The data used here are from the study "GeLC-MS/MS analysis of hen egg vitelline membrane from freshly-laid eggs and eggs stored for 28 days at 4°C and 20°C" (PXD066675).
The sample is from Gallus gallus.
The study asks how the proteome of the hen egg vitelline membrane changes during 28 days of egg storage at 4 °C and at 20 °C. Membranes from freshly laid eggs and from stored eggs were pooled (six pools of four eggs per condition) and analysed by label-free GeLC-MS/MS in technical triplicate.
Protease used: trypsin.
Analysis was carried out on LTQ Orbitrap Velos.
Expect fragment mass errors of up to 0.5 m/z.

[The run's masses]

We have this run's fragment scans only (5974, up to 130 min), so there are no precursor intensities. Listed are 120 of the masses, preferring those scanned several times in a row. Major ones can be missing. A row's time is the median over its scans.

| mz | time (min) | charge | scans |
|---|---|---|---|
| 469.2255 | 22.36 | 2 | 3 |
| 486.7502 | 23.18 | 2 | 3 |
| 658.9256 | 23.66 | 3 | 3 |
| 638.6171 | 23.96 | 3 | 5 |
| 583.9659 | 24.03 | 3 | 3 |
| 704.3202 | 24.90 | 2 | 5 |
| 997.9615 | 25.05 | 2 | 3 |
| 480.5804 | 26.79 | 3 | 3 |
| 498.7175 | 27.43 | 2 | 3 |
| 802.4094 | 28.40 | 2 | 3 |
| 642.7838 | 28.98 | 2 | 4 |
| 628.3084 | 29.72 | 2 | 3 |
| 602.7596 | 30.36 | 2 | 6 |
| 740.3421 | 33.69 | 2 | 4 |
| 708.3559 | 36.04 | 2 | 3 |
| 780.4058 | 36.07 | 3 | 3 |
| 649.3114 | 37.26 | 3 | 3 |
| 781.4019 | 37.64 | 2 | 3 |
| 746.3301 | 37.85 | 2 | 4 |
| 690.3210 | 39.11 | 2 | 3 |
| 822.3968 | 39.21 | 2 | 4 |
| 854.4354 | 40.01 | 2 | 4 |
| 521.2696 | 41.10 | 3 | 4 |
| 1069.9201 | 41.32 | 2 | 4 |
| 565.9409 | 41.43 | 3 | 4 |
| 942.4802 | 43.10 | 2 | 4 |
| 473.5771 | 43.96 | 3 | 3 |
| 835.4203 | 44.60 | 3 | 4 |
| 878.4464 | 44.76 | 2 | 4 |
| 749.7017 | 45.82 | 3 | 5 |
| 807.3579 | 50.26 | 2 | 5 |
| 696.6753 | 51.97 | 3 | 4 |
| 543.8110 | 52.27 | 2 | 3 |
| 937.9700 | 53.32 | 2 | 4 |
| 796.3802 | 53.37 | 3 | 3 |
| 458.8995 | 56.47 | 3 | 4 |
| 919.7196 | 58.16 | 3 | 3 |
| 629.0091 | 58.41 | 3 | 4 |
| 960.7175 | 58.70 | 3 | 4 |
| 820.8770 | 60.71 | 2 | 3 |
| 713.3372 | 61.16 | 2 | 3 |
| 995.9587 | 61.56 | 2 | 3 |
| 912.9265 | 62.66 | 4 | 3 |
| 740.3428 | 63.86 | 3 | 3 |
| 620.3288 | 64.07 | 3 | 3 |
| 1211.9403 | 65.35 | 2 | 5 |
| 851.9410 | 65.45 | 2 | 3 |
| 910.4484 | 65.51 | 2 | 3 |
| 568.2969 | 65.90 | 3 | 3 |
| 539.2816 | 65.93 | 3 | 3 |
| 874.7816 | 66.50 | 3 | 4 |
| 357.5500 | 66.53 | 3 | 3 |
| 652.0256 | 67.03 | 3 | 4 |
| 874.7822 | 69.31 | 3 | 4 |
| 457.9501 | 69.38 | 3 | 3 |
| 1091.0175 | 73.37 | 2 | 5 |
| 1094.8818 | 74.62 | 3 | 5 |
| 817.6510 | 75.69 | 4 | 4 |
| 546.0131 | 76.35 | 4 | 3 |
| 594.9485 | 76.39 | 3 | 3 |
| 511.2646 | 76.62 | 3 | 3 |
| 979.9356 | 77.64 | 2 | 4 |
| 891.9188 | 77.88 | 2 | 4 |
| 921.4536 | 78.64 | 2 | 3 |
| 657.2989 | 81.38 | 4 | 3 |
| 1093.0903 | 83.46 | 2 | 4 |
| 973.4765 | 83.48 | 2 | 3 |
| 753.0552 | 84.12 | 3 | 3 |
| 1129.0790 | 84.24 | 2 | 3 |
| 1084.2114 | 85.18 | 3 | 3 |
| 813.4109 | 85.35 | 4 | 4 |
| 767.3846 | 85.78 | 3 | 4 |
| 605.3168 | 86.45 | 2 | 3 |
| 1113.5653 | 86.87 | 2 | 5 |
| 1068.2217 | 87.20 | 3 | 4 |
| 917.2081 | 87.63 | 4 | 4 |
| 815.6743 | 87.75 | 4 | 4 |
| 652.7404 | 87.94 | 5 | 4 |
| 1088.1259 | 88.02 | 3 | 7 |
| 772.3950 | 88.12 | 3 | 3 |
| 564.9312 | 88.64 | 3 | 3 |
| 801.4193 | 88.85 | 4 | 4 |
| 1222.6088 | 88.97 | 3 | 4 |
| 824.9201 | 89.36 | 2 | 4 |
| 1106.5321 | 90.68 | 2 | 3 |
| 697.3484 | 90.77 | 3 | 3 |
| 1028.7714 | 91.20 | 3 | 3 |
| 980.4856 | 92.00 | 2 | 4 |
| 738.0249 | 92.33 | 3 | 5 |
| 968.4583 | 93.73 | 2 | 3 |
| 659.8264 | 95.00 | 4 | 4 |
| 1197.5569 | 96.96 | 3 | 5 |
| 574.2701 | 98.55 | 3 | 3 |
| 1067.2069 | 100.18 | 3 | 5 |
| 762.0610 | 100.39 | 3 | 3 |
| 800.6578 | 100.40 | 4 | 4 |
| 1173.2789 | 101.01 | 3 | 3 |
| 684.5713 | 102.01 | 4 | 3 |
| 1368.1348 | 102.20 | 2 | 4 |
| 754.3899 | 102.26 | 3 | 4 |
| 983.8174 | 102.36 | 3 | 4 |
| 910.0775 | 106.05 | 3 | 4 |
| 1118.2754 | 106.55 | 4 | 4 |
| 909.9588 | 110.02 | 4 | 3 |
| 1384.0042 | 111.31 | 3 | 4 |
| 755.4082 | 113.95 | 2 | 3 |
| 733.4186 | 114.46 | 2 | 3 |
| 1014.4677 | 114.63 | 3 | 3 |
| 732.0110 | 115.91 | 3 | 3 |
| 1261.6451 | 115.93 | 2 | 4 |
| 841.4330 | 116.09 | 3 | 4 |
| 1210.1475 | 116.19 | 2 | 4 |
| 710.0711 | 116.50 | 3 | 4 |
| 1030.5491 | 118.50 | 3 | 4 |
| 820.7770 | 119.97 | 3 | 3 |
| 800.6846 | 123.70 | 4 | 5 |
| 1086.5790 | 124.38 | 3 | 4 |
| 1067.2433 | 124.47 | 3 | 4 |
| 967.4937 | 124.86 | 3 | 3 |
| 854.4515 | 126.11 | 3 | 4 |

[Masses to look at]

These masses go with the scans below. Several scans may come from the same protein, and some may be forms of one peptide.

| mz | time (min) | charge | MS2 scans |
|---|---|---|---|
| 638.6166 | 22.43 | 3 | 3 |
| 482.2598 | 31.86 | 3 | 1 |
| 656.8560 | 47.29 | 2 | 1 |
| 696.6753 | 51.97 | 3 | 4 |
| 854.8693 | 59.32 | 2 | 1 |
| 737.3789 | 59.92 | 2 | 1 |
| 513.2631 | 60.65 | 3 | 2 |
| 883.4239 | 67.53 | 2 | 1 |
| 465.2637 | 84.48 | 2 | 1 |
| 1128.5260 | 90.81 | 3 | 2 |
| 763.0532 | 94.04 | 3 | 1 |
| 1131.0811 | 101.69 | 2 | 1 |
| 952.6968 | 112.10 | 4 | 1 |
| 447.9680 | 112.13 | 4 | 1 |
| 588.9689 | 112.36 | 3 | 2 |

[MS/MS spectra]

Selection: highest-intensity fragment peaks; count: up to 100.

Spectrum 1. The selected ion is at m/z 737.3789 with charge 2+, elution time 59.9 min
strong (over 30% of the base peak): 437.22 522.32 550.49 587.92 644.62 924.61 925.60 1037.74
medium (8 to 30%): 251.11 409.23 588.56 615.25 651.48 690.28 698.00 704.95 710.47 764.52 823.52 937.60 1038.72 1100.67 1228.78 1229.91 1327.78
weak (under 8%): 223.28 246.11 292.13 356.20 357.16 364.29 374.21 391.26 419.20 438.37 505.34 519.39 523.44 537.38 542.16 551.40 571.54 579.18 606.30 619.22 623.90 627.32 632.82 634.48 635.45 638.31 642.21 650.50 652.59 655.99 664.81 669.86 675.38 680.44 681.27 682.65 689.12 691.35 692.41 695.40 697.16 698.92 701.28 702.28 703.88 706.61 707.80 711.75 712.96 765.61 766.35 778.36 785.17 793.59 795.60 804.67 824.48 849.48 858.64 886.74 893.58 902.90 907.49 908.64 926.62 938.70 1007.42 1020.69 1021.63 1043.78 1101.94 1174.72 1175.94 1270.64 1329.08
Peak labels:
ion	m/z
y4	537.38
y5 +N	651.48
y6 +L	764.52
y7 +C(+57.02)	924.61
y8 +I	1037.74
y9 +H	1174.72
y9^2+	587.92
y10^2+ +L	644.62
b4	437.22
b5 +I	550.49
b6 +C(+57.02)	710.47
b7 +L	823.52
b8 +N	937.60
b9 +Y	1100.67
b10 +Q	1228.78
b10^2+	615.25
b11 +V	1327.78
y5-17	634.48
y8-17	1020.69
a4	409.23
a7	795.60
b4 isotope	438.37
b5 isotope	551.40
y5 isotope	652.59
y6 isotope	765.61
b7 isotope	824.48
y7 isotope	925.60
b8 isotope	938.70
y8-17 isotope	1021.63
y8 isotope	1038.72
b10 isotope	1229.91
What it could be:
#1 GELHIC(+57.02)LNYQVK (99%)
Protein: VWFD domain-containing protein (MUC5ACL, A0A8V0ZNE4)

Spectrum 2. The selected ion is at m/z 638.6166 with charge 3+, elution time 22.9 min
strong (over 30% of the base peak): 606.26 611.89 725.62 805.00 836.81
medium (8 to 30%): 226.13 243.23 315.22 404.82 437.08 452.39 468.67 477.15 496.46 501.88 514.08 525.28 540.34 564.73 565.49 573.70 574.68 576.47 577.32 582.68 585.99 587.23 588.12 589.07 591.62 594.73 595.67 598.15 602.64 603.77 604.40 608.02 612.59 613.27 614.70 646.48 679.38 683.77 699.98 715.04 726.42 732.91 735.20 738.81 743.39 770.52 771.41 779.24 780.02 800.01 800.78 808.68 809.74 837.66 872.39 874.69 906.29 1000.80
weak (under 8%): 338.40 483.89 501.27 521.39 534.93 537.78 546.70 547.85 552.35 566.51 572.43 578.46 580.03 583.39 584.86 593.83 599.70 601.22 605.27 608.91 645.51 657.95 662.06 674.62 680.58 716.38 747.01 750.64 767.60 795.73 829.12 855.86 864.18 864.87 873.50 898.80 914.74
Peak labels:
ion	m/z
y2 +YR	338.40
y3 +N	452.39
y5 +C(+57.02)L	725.62
y6 +M(+15.99)	872.39
y10^2+	646.48
y11^2+ +H	715.04
y12^2+ +Q	779.24
y13^2+ +D	836.81
b2 +NQ	243.23
b7	767.60
b10^2+ +FKM(+15.99)	595.67
b5-17	606.26
y5 isotope	726.42
y6 isotope	873.50
What it could be:
#1 NQDQHGSFKM(+15.99)C(+57.02)LNYR (99%)
Protein: VWFD domain-containing protein (MUC5ACL, A0A8V0ZNE4)

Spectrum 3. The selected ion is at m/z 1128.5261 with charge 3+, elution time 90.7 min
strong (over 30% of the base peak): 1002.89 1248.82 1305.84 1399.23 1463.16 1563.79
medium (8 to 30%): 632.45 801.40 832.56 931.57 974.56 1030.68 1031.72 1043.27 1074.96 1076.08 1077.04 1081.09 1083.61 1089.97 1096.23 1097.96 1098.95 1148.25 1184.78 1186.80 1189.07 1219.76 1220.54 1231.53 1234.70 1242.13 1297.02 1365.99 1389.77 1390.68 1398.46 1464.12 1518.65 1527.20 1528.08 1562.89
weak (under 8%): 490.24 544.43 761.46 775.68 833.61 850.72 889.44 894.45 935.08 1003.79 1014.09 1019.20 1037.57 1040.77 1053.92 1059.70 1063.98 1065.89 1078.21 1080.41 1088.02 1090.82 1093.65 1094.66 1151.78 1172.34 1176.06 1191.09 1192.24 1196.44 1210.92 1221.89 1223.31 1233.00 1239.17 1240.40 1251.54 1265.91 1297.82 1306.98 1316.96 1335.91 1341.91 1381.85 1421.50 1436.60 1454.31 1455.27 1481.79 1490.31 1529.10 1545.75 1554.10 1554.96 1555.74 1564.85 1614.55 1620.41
Peak labels:
ion	m/z
y5	632.45
y6 +E	761.46
y7 +A	832.56
y8 +V	931.57
y9 +V	1030.68
y11 +GV	1186.80
y18^2+	1002.89
y21^2+ +ETF	1191.09
y22^2+ +G	1219.76
y25^2+ +WNG	1398.46
y26^2+ +E	1463.16
y27^2+ +E	1527.20
y28^2+ +A	1562.89
b7	889.44
y7 isotope	833.61
y9 isotope	1031.72
What it could be:
#1 VC(+57.02)AEEWNGGETFGC(+57.02)SVREEGVVVAEESIRK (99%)
Protein: Ig-like domain-containing protein (A0A8V0XEJ5)

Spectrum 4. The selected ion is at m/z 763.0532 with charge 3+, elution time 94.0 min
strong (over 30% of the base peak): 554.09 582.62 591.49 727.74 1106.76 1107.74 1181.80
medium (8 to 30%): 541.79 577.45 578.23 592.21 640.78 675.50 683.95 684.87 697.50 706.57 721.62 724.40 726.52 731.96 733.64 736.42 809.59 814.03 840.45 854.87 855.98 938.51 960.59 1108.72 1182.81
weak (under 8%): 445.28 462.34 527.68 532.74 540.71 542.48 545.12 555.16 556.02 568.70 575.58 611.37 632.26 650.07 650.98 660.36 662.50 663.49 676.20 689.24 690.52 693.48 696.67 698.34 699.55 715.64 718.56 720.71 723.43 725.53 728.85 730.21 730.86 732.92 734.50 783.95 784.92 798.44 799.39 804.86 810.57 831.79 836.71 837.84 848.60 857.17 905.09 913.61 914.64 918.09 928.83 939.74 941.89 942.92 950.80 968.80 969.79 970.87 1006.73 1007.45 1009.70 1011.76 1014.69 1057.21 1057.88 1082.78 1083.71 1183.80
Peak labels:
ion	m/z
y3 +WTR	462.34
y4 +I	575.58
y5 +S	662.50
y6 +F	809.59
y7 +E	938.51
y8 +A	1009.70
y9 +P	1106.76
y9^2+	554.09
b12	1082.78
b12^2+	541.79
b13 +V	1181.80
b13^2+	591.49
b15^2+ +PA	675.50
b7 or b13-18^2+	582.62
y5 isotope	663.49
y6 isotope	810.57
y9 isotope	1107.74
b13 isotope	1182.81
What it could be:
#1 AGGPGLERGETGVPAEFSIWTR (99%)
Protein: Filamin B (FLNB, A0A1D5NYG3)

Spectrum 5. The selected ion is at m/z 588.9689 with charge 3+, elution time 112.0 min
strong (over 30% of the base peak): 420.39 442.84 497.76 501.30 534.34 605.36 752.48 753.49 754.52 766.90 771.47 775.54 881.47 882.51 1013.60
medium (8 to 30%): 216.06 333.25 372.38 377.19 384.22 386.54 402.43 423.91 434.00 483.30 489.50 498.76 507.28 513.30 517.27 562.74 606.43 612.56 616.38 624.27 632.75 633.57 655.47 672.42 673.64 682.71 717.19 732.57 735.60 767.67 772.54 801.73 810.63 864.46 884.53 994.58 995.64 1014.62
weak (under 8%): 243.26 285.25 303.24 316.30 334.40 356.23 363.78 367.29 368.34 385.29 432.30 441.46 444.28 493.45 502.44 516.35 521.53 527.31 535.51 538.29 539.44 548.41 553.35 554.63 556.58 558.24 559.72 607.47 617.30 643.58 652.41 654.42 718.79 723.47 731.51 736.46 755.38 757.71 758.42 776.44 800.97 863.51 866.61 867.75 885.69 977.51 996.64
Peak labels:
ion	m/z
y2 +WK	333.25
y3 +S	420.39
y4 +N	534.34
y5 +A	605.36
y6 +F	752.48
y7 +E	881.47
y8 +L	994.58
y8^2+	497.76
y11^2+ +GNV	632.75
y12^2+ +V	682.71
y14^2+ +SV	775.54
b2 +SQ	216.06
b3 +S	303.24
b5 +VV	501.30
b7 +GN	672.42
b8 +V	771.47
b8^2+	386.54
b9 +L	884.53
b9^2+	442.84
b10 +E	1013.60
b10^2+	507.28
b12^2+ +FA	616.38
b14^2+ +NS	717.19
y4-18	516.35
y4-17	517.27
y7-18	863.51
y7-17	864.46
b4-18	384.22
b5-18	483.30
b7-18	654.42
b9-18^2+	434.00
b5 isotope	502.44
y4 isotope	535.51
y5 isotope	606.43
y6 isotope	753.49
b8 isotope	772.54
y7 isotope	882.51
b9 isotope	885.69
y8 isotope	995.64
b10 isotope	1014.62
What it could be:
#1 SQSVVGNVLEFANSWK (99%)
Protein: VWFD domain-containing protein (MUC5ACL, A0A8V0ZNE4)

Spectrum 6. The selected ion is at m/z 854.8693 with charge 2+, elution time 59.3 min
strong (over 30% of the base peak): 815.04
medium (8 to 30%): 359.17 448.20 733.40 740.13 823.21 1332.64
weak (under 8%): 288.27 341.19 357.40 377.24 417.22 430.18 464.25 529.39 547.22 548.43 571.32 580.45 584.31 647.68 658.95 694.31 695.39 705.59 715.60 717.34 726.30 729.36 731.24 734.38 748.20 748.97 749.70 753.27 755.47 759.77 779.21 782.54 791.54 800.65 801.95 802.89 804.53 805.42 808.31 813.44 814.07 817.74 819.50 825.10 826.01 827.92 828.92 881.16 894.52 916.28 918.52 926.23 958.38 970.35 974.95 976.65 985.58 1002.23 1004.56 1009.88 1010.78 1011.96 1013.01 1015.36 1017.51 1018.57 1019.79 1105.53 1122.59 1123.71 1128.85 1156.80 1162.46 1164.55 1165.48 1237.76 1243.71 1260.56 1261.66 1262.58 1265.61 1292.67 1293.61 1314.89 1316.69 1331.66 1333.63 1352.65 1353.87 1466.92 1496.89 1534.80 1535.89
Peak labels:
ion	m/z
y3 +EIR	417.22
y4 +Y	580.45
y5 +N	694.31
y7 +C(+57.02)Y	1017.51
y8 +M(+15.99)	1164.55
y9 +T	1265.61
y10 +S	1352.65
y11^2+ +I	733.40
b8	1015.36
b10 +NY	1292.67
b12 +EI	1534.80
y5 isotope	695.39
y7 isotope	1018.57
y8 isotope	1165.48
b10 isotope	1293.61
b12 isotope	1535.89
What it could be:
#1 DQISTM(+15.99)C(+57.02)YNYEIR (90%)
Protein: VWFD domain-containing protein (MUC5ACL, A0A8V0ZNE4)

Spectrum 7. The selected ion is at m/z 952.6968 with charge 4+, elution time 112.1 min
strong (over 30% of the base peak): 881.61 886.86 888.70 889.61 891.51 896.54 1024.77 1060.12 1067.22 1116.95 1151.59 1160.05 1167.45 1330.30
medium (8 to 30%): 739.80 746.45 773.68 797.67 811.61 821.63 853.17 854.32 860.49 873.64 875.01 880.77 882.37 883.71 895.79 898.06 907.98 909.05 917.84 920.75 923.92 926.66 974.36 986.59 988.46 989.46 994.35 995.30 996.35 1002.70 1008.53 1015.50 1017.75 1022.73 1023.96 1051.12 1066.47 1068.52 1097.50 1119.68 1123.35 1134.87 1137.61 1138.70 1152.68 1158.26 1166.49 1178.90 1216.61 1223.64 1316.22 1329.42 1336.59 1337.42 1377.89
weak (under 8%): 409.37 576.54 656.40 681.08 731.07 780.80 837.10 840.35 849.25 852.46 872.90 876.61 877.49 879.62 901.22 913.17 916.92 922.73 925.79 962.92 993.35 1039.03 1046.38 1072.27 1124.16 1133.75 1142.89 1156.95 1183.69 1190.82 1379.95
Peak labels:
ion	m/z
y7	876.61
y15^2+	881.61
y17^2+ +QV	995.30
y20^2+ +SIE	1160.05
y20^3+	773.68
y21^2+ +I	1216.61
y23^2+ +PE	1329.42
y23^3+	886.86
b8	988.46
b9 +Y	1151.59
b16^2+	974.36
b17^2+ +V	1023.96
b19^2+ +GQ	1116.95
b9 isotope	1152.68
What it could be:
#1 QIE(+14.02)C(+57.02)QAEDYPEISIEQVGQVVQC(+57.02)DVHYGLVC(+57.02)K (15%)
#2 QIEC(+57.02)QAEDYPEISIE(+14.02)QVGQVVQC(+57.02)DVHYGLVC(+57.02)K (10%)
#3 QIEC(+57.02)QAE(+14.02)DYPEISIEQVGQVVQC(+57.02)DVHYGLVC(+57.02)K (5%)
Same sequence; the site is what is uncertain.
Protein: VWFD domain-containing protein (MUC5ACL, A0A8V0ZNE4), if the peptide is right

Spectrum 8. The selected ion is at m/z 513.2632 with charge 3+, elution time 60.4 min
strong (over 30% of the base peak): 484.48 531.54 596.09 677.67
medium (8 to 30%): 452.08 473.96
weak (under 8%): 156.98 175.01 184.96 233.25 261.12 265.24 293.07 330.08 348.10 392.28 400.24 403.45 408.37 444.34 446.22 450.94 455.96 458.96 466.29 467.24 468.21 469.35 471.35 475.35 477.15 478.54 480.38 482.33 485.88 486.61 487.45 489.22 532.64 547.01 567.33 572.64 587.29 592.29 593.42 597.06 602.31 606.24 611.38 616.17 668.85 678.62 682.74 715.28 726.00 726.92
Peak labels:
ion	m/z
y1 +R	175.01
y7^2+	473.96
y8^2+ +D	531.54
y9^2+ +E	596.09
y10^2+ +Y	677.67
y10^3+	452.08
y11^2+ +P	726.00
y11^3+	484.48
b2 +SP	184.96
b3 +Y	348.10
b4 +E	477.15
b3-18	330.08
What it could be:
#1 SPYEDFNIQIRR (99%)
Protein: VWFD domain-containing protein (MUC5ACL, A0A8V0ZNE4)

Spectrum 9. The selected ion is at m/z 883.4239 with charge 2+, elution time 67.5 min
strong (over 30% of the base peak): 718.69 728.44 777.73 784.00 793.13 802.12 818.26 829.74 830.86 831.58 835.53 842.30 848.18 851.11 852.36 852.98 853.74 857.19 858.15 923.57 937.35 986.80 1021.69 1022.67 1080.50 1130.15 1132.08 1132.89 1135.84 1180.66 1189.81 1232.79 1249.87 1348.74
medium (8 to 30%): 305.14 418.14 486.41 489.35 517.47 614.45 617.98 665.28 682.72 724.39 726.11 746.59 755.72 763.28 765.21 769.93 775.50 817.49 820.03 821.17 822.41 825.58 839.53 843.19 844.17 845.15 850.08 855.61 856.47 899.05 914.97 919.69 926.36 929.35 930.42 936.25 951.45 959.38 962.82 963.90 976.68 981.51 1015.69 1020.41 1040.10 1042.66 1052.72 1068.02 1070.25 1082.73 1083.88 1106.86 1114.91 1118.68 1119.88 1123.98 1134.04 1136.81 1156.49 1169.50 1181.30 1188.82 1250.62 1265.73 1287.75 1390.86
Peak labels:
ion	m/z
y6	724.39
y7 +E	853.74
y9 +PA	1021.69
y10 +N	1135.84
y11 +N	1249.87
y12 +V	1348.74
b3 +SGC(+57.02)	305.14
b5 +IV	517.47
b10	1042.66
b11 +F	1189.81
y10-17	1118.68
b6-17	614.45
b7-17	728.44
b8-17	825.58
a5	489.35
y9 isotope	1022.67
y10 isotope	1136.81
What it could be:
#1 SGC(+57.02)IVNNPAEFTVETK (99%)
Protein: Filamin B (FLNB, A0A1D5NYG3)

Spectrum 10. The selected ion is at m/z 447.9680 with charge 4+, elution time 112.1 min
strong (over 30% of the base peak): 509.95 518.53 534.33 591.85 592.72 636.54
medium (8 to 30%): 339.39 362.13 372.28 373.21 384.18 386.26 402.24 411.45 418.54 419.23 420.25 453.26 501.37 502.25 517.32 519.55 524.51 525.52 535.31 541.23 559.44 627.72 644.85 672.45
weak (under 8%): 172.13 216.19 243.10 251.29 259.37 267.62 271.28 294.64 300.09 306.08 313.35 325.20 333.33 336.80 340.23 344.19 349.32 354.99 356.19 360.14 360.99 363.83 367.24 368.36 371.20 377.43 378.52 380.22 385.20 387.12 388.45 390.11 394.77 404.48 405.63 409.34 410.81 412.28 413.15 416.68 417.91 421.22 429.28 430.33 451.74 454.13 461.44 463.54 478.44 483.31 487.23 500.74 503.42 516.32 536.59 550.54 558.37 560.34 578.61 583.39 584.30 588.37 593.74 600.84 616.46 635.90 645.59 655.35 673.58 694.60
Relative to scan 5, this peptide measures about 23.96 Da heavier. The peaks in common include scan 5's b2, b5, b7, b8^2+, y2, y3 and y4. Moved by the same mass, divided by the ion's charge: scan 5's y8^2+ to 509.95, y11^2+ to 644.85.
Peak labels:
ion	m/z
y2 +WK	333.33
y3 +S	420.25
y4 +N	534.33
y7^2+ +E(+23.96)FA	453.26
y8^2+ +L	509.95
y9^2+ +V	559.44
y11^2+ +GN	644.85
b2 +SQ	216.19
b4 +SV	402.24
b5 +V	501.37
b6 +G	558.37
b7 +N	672.45
b8^2+ +V	386.26
y4-17	517.32
b4-18	384.18
y3 isotope	421.22
y4 isotope	535.31
b7 isotope	673.58
What it could be:
#1 SQSVVGNVLEFANSWK plus an aluminium ion in place of three protons (+23.958 Da), site not determined (90%)
Protein: VWFD domain-containing protein (MUC5ACL, A0A8V0ZNE4)

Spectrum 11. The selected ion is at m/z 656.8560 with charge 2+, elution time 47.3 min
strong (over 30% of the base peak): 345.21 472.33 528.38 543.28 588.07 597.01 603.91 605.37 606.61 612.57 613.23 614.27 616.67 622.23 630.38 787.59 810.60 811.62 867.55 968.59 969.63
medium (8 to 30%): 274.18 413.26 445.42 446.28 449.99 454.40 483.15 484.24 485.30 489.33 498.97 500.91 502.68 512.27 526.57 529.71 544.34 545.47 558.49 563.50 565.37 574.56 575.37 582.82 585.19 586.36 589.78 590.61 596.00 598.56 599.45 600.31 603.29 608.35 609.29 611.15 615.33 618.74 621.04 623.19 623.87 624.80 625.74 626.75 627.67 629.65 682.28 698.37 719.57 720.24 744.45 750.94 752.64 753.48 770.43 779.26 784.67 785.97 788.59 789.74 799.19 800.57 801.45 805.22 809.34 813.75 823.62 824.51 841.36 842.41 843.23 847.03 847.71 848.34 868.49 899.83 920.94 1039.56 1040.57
Peak labels:
ion	m/z
y4	472.33
y5 +A	543.28
y8 +PGI	810.60
y9 +G	867.55
y10 +T	968.59
b3 +C(+57.02)LA	345.21
b4 +T	446.28
b6 +GP	600.31
b8 +GI	770.43
b9 +A	841.36
b5-18	485.30
b2 or y2	274.18
b11 or y11	1039.56
y5 isotope	544.34
y8 isotope	811.62
y9 isotope	868.49
y10 isotope	969.63
What it could be:
#1 C(+57.02)LATGPGIAPTVR (99%)
Protein: Filamin B (FLNB, A0A1D5NYG3)

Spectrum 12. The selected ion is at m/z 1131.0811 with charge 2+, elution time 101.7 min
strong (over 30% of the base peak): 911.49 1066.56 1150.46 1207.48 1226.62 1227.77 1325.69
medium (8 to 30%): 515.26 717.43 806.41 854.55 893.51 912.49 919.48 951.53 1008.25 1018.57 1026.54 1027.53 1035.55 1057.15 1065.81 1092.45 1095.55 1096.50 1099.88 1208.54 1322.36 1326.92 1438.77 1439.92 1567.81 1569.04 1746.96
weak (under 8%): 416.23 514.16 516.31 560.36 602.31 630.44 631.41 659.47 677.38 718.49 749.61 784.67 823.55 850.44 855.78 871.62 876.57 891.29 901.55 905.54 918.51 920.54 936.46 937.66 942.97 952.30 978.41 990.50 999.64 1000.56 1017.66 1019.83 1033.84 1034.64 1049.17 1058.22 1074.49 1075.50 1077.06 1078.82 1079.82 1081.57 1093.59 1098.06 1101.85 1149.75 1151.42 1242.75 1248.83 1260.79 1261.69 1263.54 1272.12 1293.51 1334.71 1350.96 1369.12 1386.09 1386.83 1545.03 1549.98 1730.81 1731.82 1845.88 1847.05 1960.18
Peak labels:
ion	m/z
y3 +IQR	416.23
y4 +V	515.26
y5 +D	630.44
y6 +S	717.43
y7 +H	854.55
y8 +G	911.49
y9 +D	1026.54
y11 +LS	1226.62
y12 +V	1325.69
y13 +L	1438.77
y14 +E	1567.81
y15 +Y	1730.81
y17^2+ +GN	951.53
y18^2+ +L	1008.25
y19^2+ +F	1081.57
b7	823.55
b8 +L	936.46
b9 +V	1035.55
b16	1746.96
b17 +V	1845.88
y8-18	893.51
y10-18	1095.55
b6-17	677.38
b7-17	806.41
b8-18	918.51
b8-17	919.48
b9-18	1017.66
b9-17	1018.57
y4 isotope	516.31
y6 isotope	718.49
y8 isotope	912.49
b8-17 isotope	920.54
y9 isotope	1027.53
y11 isotope	1227.77
y13 isotope	1439.92
y15 isotope	1731.82
b17 isotope	1847.05
What it could be:
#1 VFLGNYELVLSDGHSDVIQR (99%)
Protein: VWFD domain-containing protein (MUC5ACL, A0A8V0ZNE4)

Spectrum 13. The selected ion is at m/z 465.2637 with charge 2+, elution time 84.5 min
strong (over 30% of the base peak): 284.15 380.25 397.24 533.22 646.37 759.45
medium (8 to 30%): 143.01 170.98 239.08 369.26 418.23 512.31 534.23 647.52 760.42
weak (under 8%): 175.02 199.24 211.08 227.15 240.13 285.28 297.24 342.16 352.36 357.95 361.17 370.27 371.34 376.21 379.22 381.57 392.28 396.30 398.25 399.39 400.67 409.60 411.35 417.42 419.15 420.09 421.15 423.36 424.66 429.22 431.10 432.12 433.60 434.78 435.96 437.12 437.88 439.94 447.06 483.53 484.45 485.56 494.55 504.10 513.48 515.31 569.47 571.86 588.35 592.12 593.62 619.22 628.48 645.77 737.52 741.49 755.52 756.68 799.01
Peak labels:
ion	m/z
y1 +R	175.02
y2 +W	361.17
y3 +G	418.23
y4 +N(+0.98)	533.22
y5 +L	646.37
y6 +L	759.45
y6^2+	380.25
b2 +GI	170.98
b3 +L	284.15
b4 +L	397.24
b5 +N(+0.98)	512.31
b7 +GW	755.52
b7-18	737.52
a2	143.01
a4	369.26
b4 isotope	398.25
y3 isotope	419.15
b5 isotope	513.48
y4 isotope	534.23
y5 isotope	647.52
b7 isotope	756.68
y6 isotope	760.42
What it could be:
#1 GILLN(+0.98)GWR (99%)
Protein: VWFD domain-containing protein (MUC5ACL, A0A8V0ZNE4)

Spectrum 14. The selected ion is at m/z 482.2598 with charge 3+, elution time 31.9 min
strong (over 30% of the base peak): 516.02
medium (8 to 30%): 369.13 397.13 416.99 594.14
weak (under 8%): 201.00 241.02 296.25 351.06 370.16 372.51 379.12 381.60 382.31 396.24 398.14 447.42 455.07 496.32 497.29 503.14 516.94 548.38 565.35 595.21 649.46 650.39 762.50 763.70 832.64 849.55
Peak labels:
ion	m/z
y6^2+	381.60
y7^2+ +A	416.99
y9^2+ +VV	516.02
y11^2+ +GV	594.14
y12-18^2+	649.46
b2-18	241.02
b4-18	397.13
b5-18	496.32
b4-18 isotope	398.14
b5-18 isotope	497.29
What it could be:
#1 EEGVVVAEESIRK (99%)
Protein: Ig-like domain-containing protein (A0A8V0XEJ5)

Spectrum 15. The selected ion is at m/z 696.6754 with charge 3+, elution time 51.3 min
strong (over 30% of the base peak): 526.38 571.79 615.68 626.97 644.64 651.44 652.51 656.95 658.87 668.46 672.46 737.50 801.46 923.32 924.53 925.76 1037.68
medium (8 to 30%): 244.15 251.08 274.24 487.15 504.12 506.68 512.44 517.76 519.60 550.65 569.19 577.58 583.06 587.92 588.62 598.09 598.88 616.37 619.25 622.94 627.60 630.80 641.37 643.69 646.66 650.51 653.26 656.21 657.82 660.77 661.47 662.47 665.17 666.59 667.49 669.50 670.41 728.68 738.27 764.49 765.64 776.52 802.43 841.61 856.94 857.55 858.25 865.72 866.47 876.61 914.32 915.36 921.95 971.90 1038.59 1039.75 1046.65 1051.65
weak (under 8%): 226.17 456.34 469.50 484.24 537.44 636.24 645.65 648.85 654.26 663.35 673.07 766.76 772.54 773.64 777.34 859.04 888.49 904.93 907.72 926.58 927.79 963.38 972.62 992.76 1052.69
Against scan 1, the neutral mass is about 614.26 Da heavier. The peaks in common include scan 1's y4, y5, y6, y7, y8, y9^2+ and y10^2+. Moved by the same mass, divided by the ion's charge: that scan's b4 to 1051.65 (b9 here), b10^2+ to 921.95 (b15^2+ here).
Peak labels:
ion	m/z
y4	537.44
y5 +N	651.44
y6 +L	764.49
y7 +C(+57.02)	924.53
y8 +I	1037.68
y8^2+	519.60
y9^2+ +H	587.92
y10^2+ +L	644.64
y12^2+ +GE	737.50
y14^2+ +QK	865.72
y15^2+ +D	923.32
y16^3+ +E	658.87
b2 +NE	244.15
b6	672.46
b7 +E	801.46
b9 +LH	1051.65
b9^2+	526.38
b10^2+ +I	583.06
b13^2+ +C(+57.02)LN	776.52
b14^2+ +Y	858.25
b15^2+ +Q	921.95
b2-18	226.17
b7 isotope	802.43
y8 isotope	1038.59
b9 isotope	1052.69
What it could be:
#1 NEDQKGELHIC(+57.02)LNYQVK (99%)
Protein: VWFD domain-containing protein (MUC5ACL, A0A8V0ZNE4)

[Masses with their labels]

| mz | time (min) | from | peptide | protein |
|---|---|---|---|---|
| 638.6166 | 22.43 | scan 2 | NQDQHGSFKM(+15.99)C(+57.02)LNYR | MUC5ACL |
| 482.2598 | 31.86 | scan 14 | EEGVVVAEESIRK | Ig-like domain-containing protein (A0A8V0XEJ5) |
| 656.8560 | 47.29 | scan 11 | C(+57.02)LATGPGIAPTVR | FLNB |
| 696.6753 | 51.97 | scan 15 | NEDQKGELHIC(+57.02)LNYQVK | MUC5ACL |
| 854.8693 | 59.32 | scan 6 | DQISTM(+15.99)C(+57.02)YNYEIR | MUC5ACL |
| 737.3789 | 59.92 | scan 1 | GELHIC(+57.02)LNYQVK | MUC5ACL |
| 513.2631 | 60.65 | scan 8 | SPYEDFNIQIRR | MUC5ACL |
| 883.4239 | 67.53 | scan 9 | SGC(+57.02)IVNNPAEFTVETK | FLNB |
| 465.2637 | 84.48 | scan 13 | GILLN(+0.98)GWR | MUC5ACL |
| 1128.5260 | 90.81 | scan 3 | VC(+57.02)AEEWNGGETFGC(+57.02)SVREEGVVVAEESIRK | Ig-like domain-containing protein (A0A8V0XEJ5) |
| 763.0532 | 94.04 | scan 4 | AGGPGLERGETGVPAEFSIWTR | FLNB |
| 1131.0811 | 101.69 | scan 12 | VFLGNYELVLSDGHSDVIQR | MUC5ACL |
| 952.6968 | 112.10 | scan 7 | QIE(+14.02)C(+57.02)QAEDYPEISIEQVGQVVQC(+57.02)DVHYGLVC(+57.02)K (only a guess) | MUC5ACL, if the peptide is right |
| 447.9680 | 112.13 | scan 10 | SQSVVGNVLEFANSWK and an aluminium ion in place of three protons (+23.958 Da), position not fixed by the fragments | MUC5ACL |
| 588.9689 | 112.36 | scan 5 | SQSVVGNVLEFANSWK | MUC5ACL |

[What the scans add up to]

- Scans 1, 2, 5, 6, 8, 10, 12, 13 and 15: 8 peptides of VWFD domain-containing protein (MUC5ACL, A0A8V0ZNE4). These scans cover residues 115-126, 690-697, 969-988, 1054-1069, 1440-1452, 1602-1618 and 1978-1992 of its 2139 residues. Scan 7 may belong here too.
- Scans 3 and 14: 2 peptides of Ig-like domain-containing protein (A0A8V0XEJ5). These scans cover residues 187-216 of its 275 residues.
- Scans 4, 9 and 11: 3 peptides of Filamin B (FLNB, A0A1D5NYG3). These scans cover residues 677-692, 1666-1678 and 2248-2269 of its 2652 residues.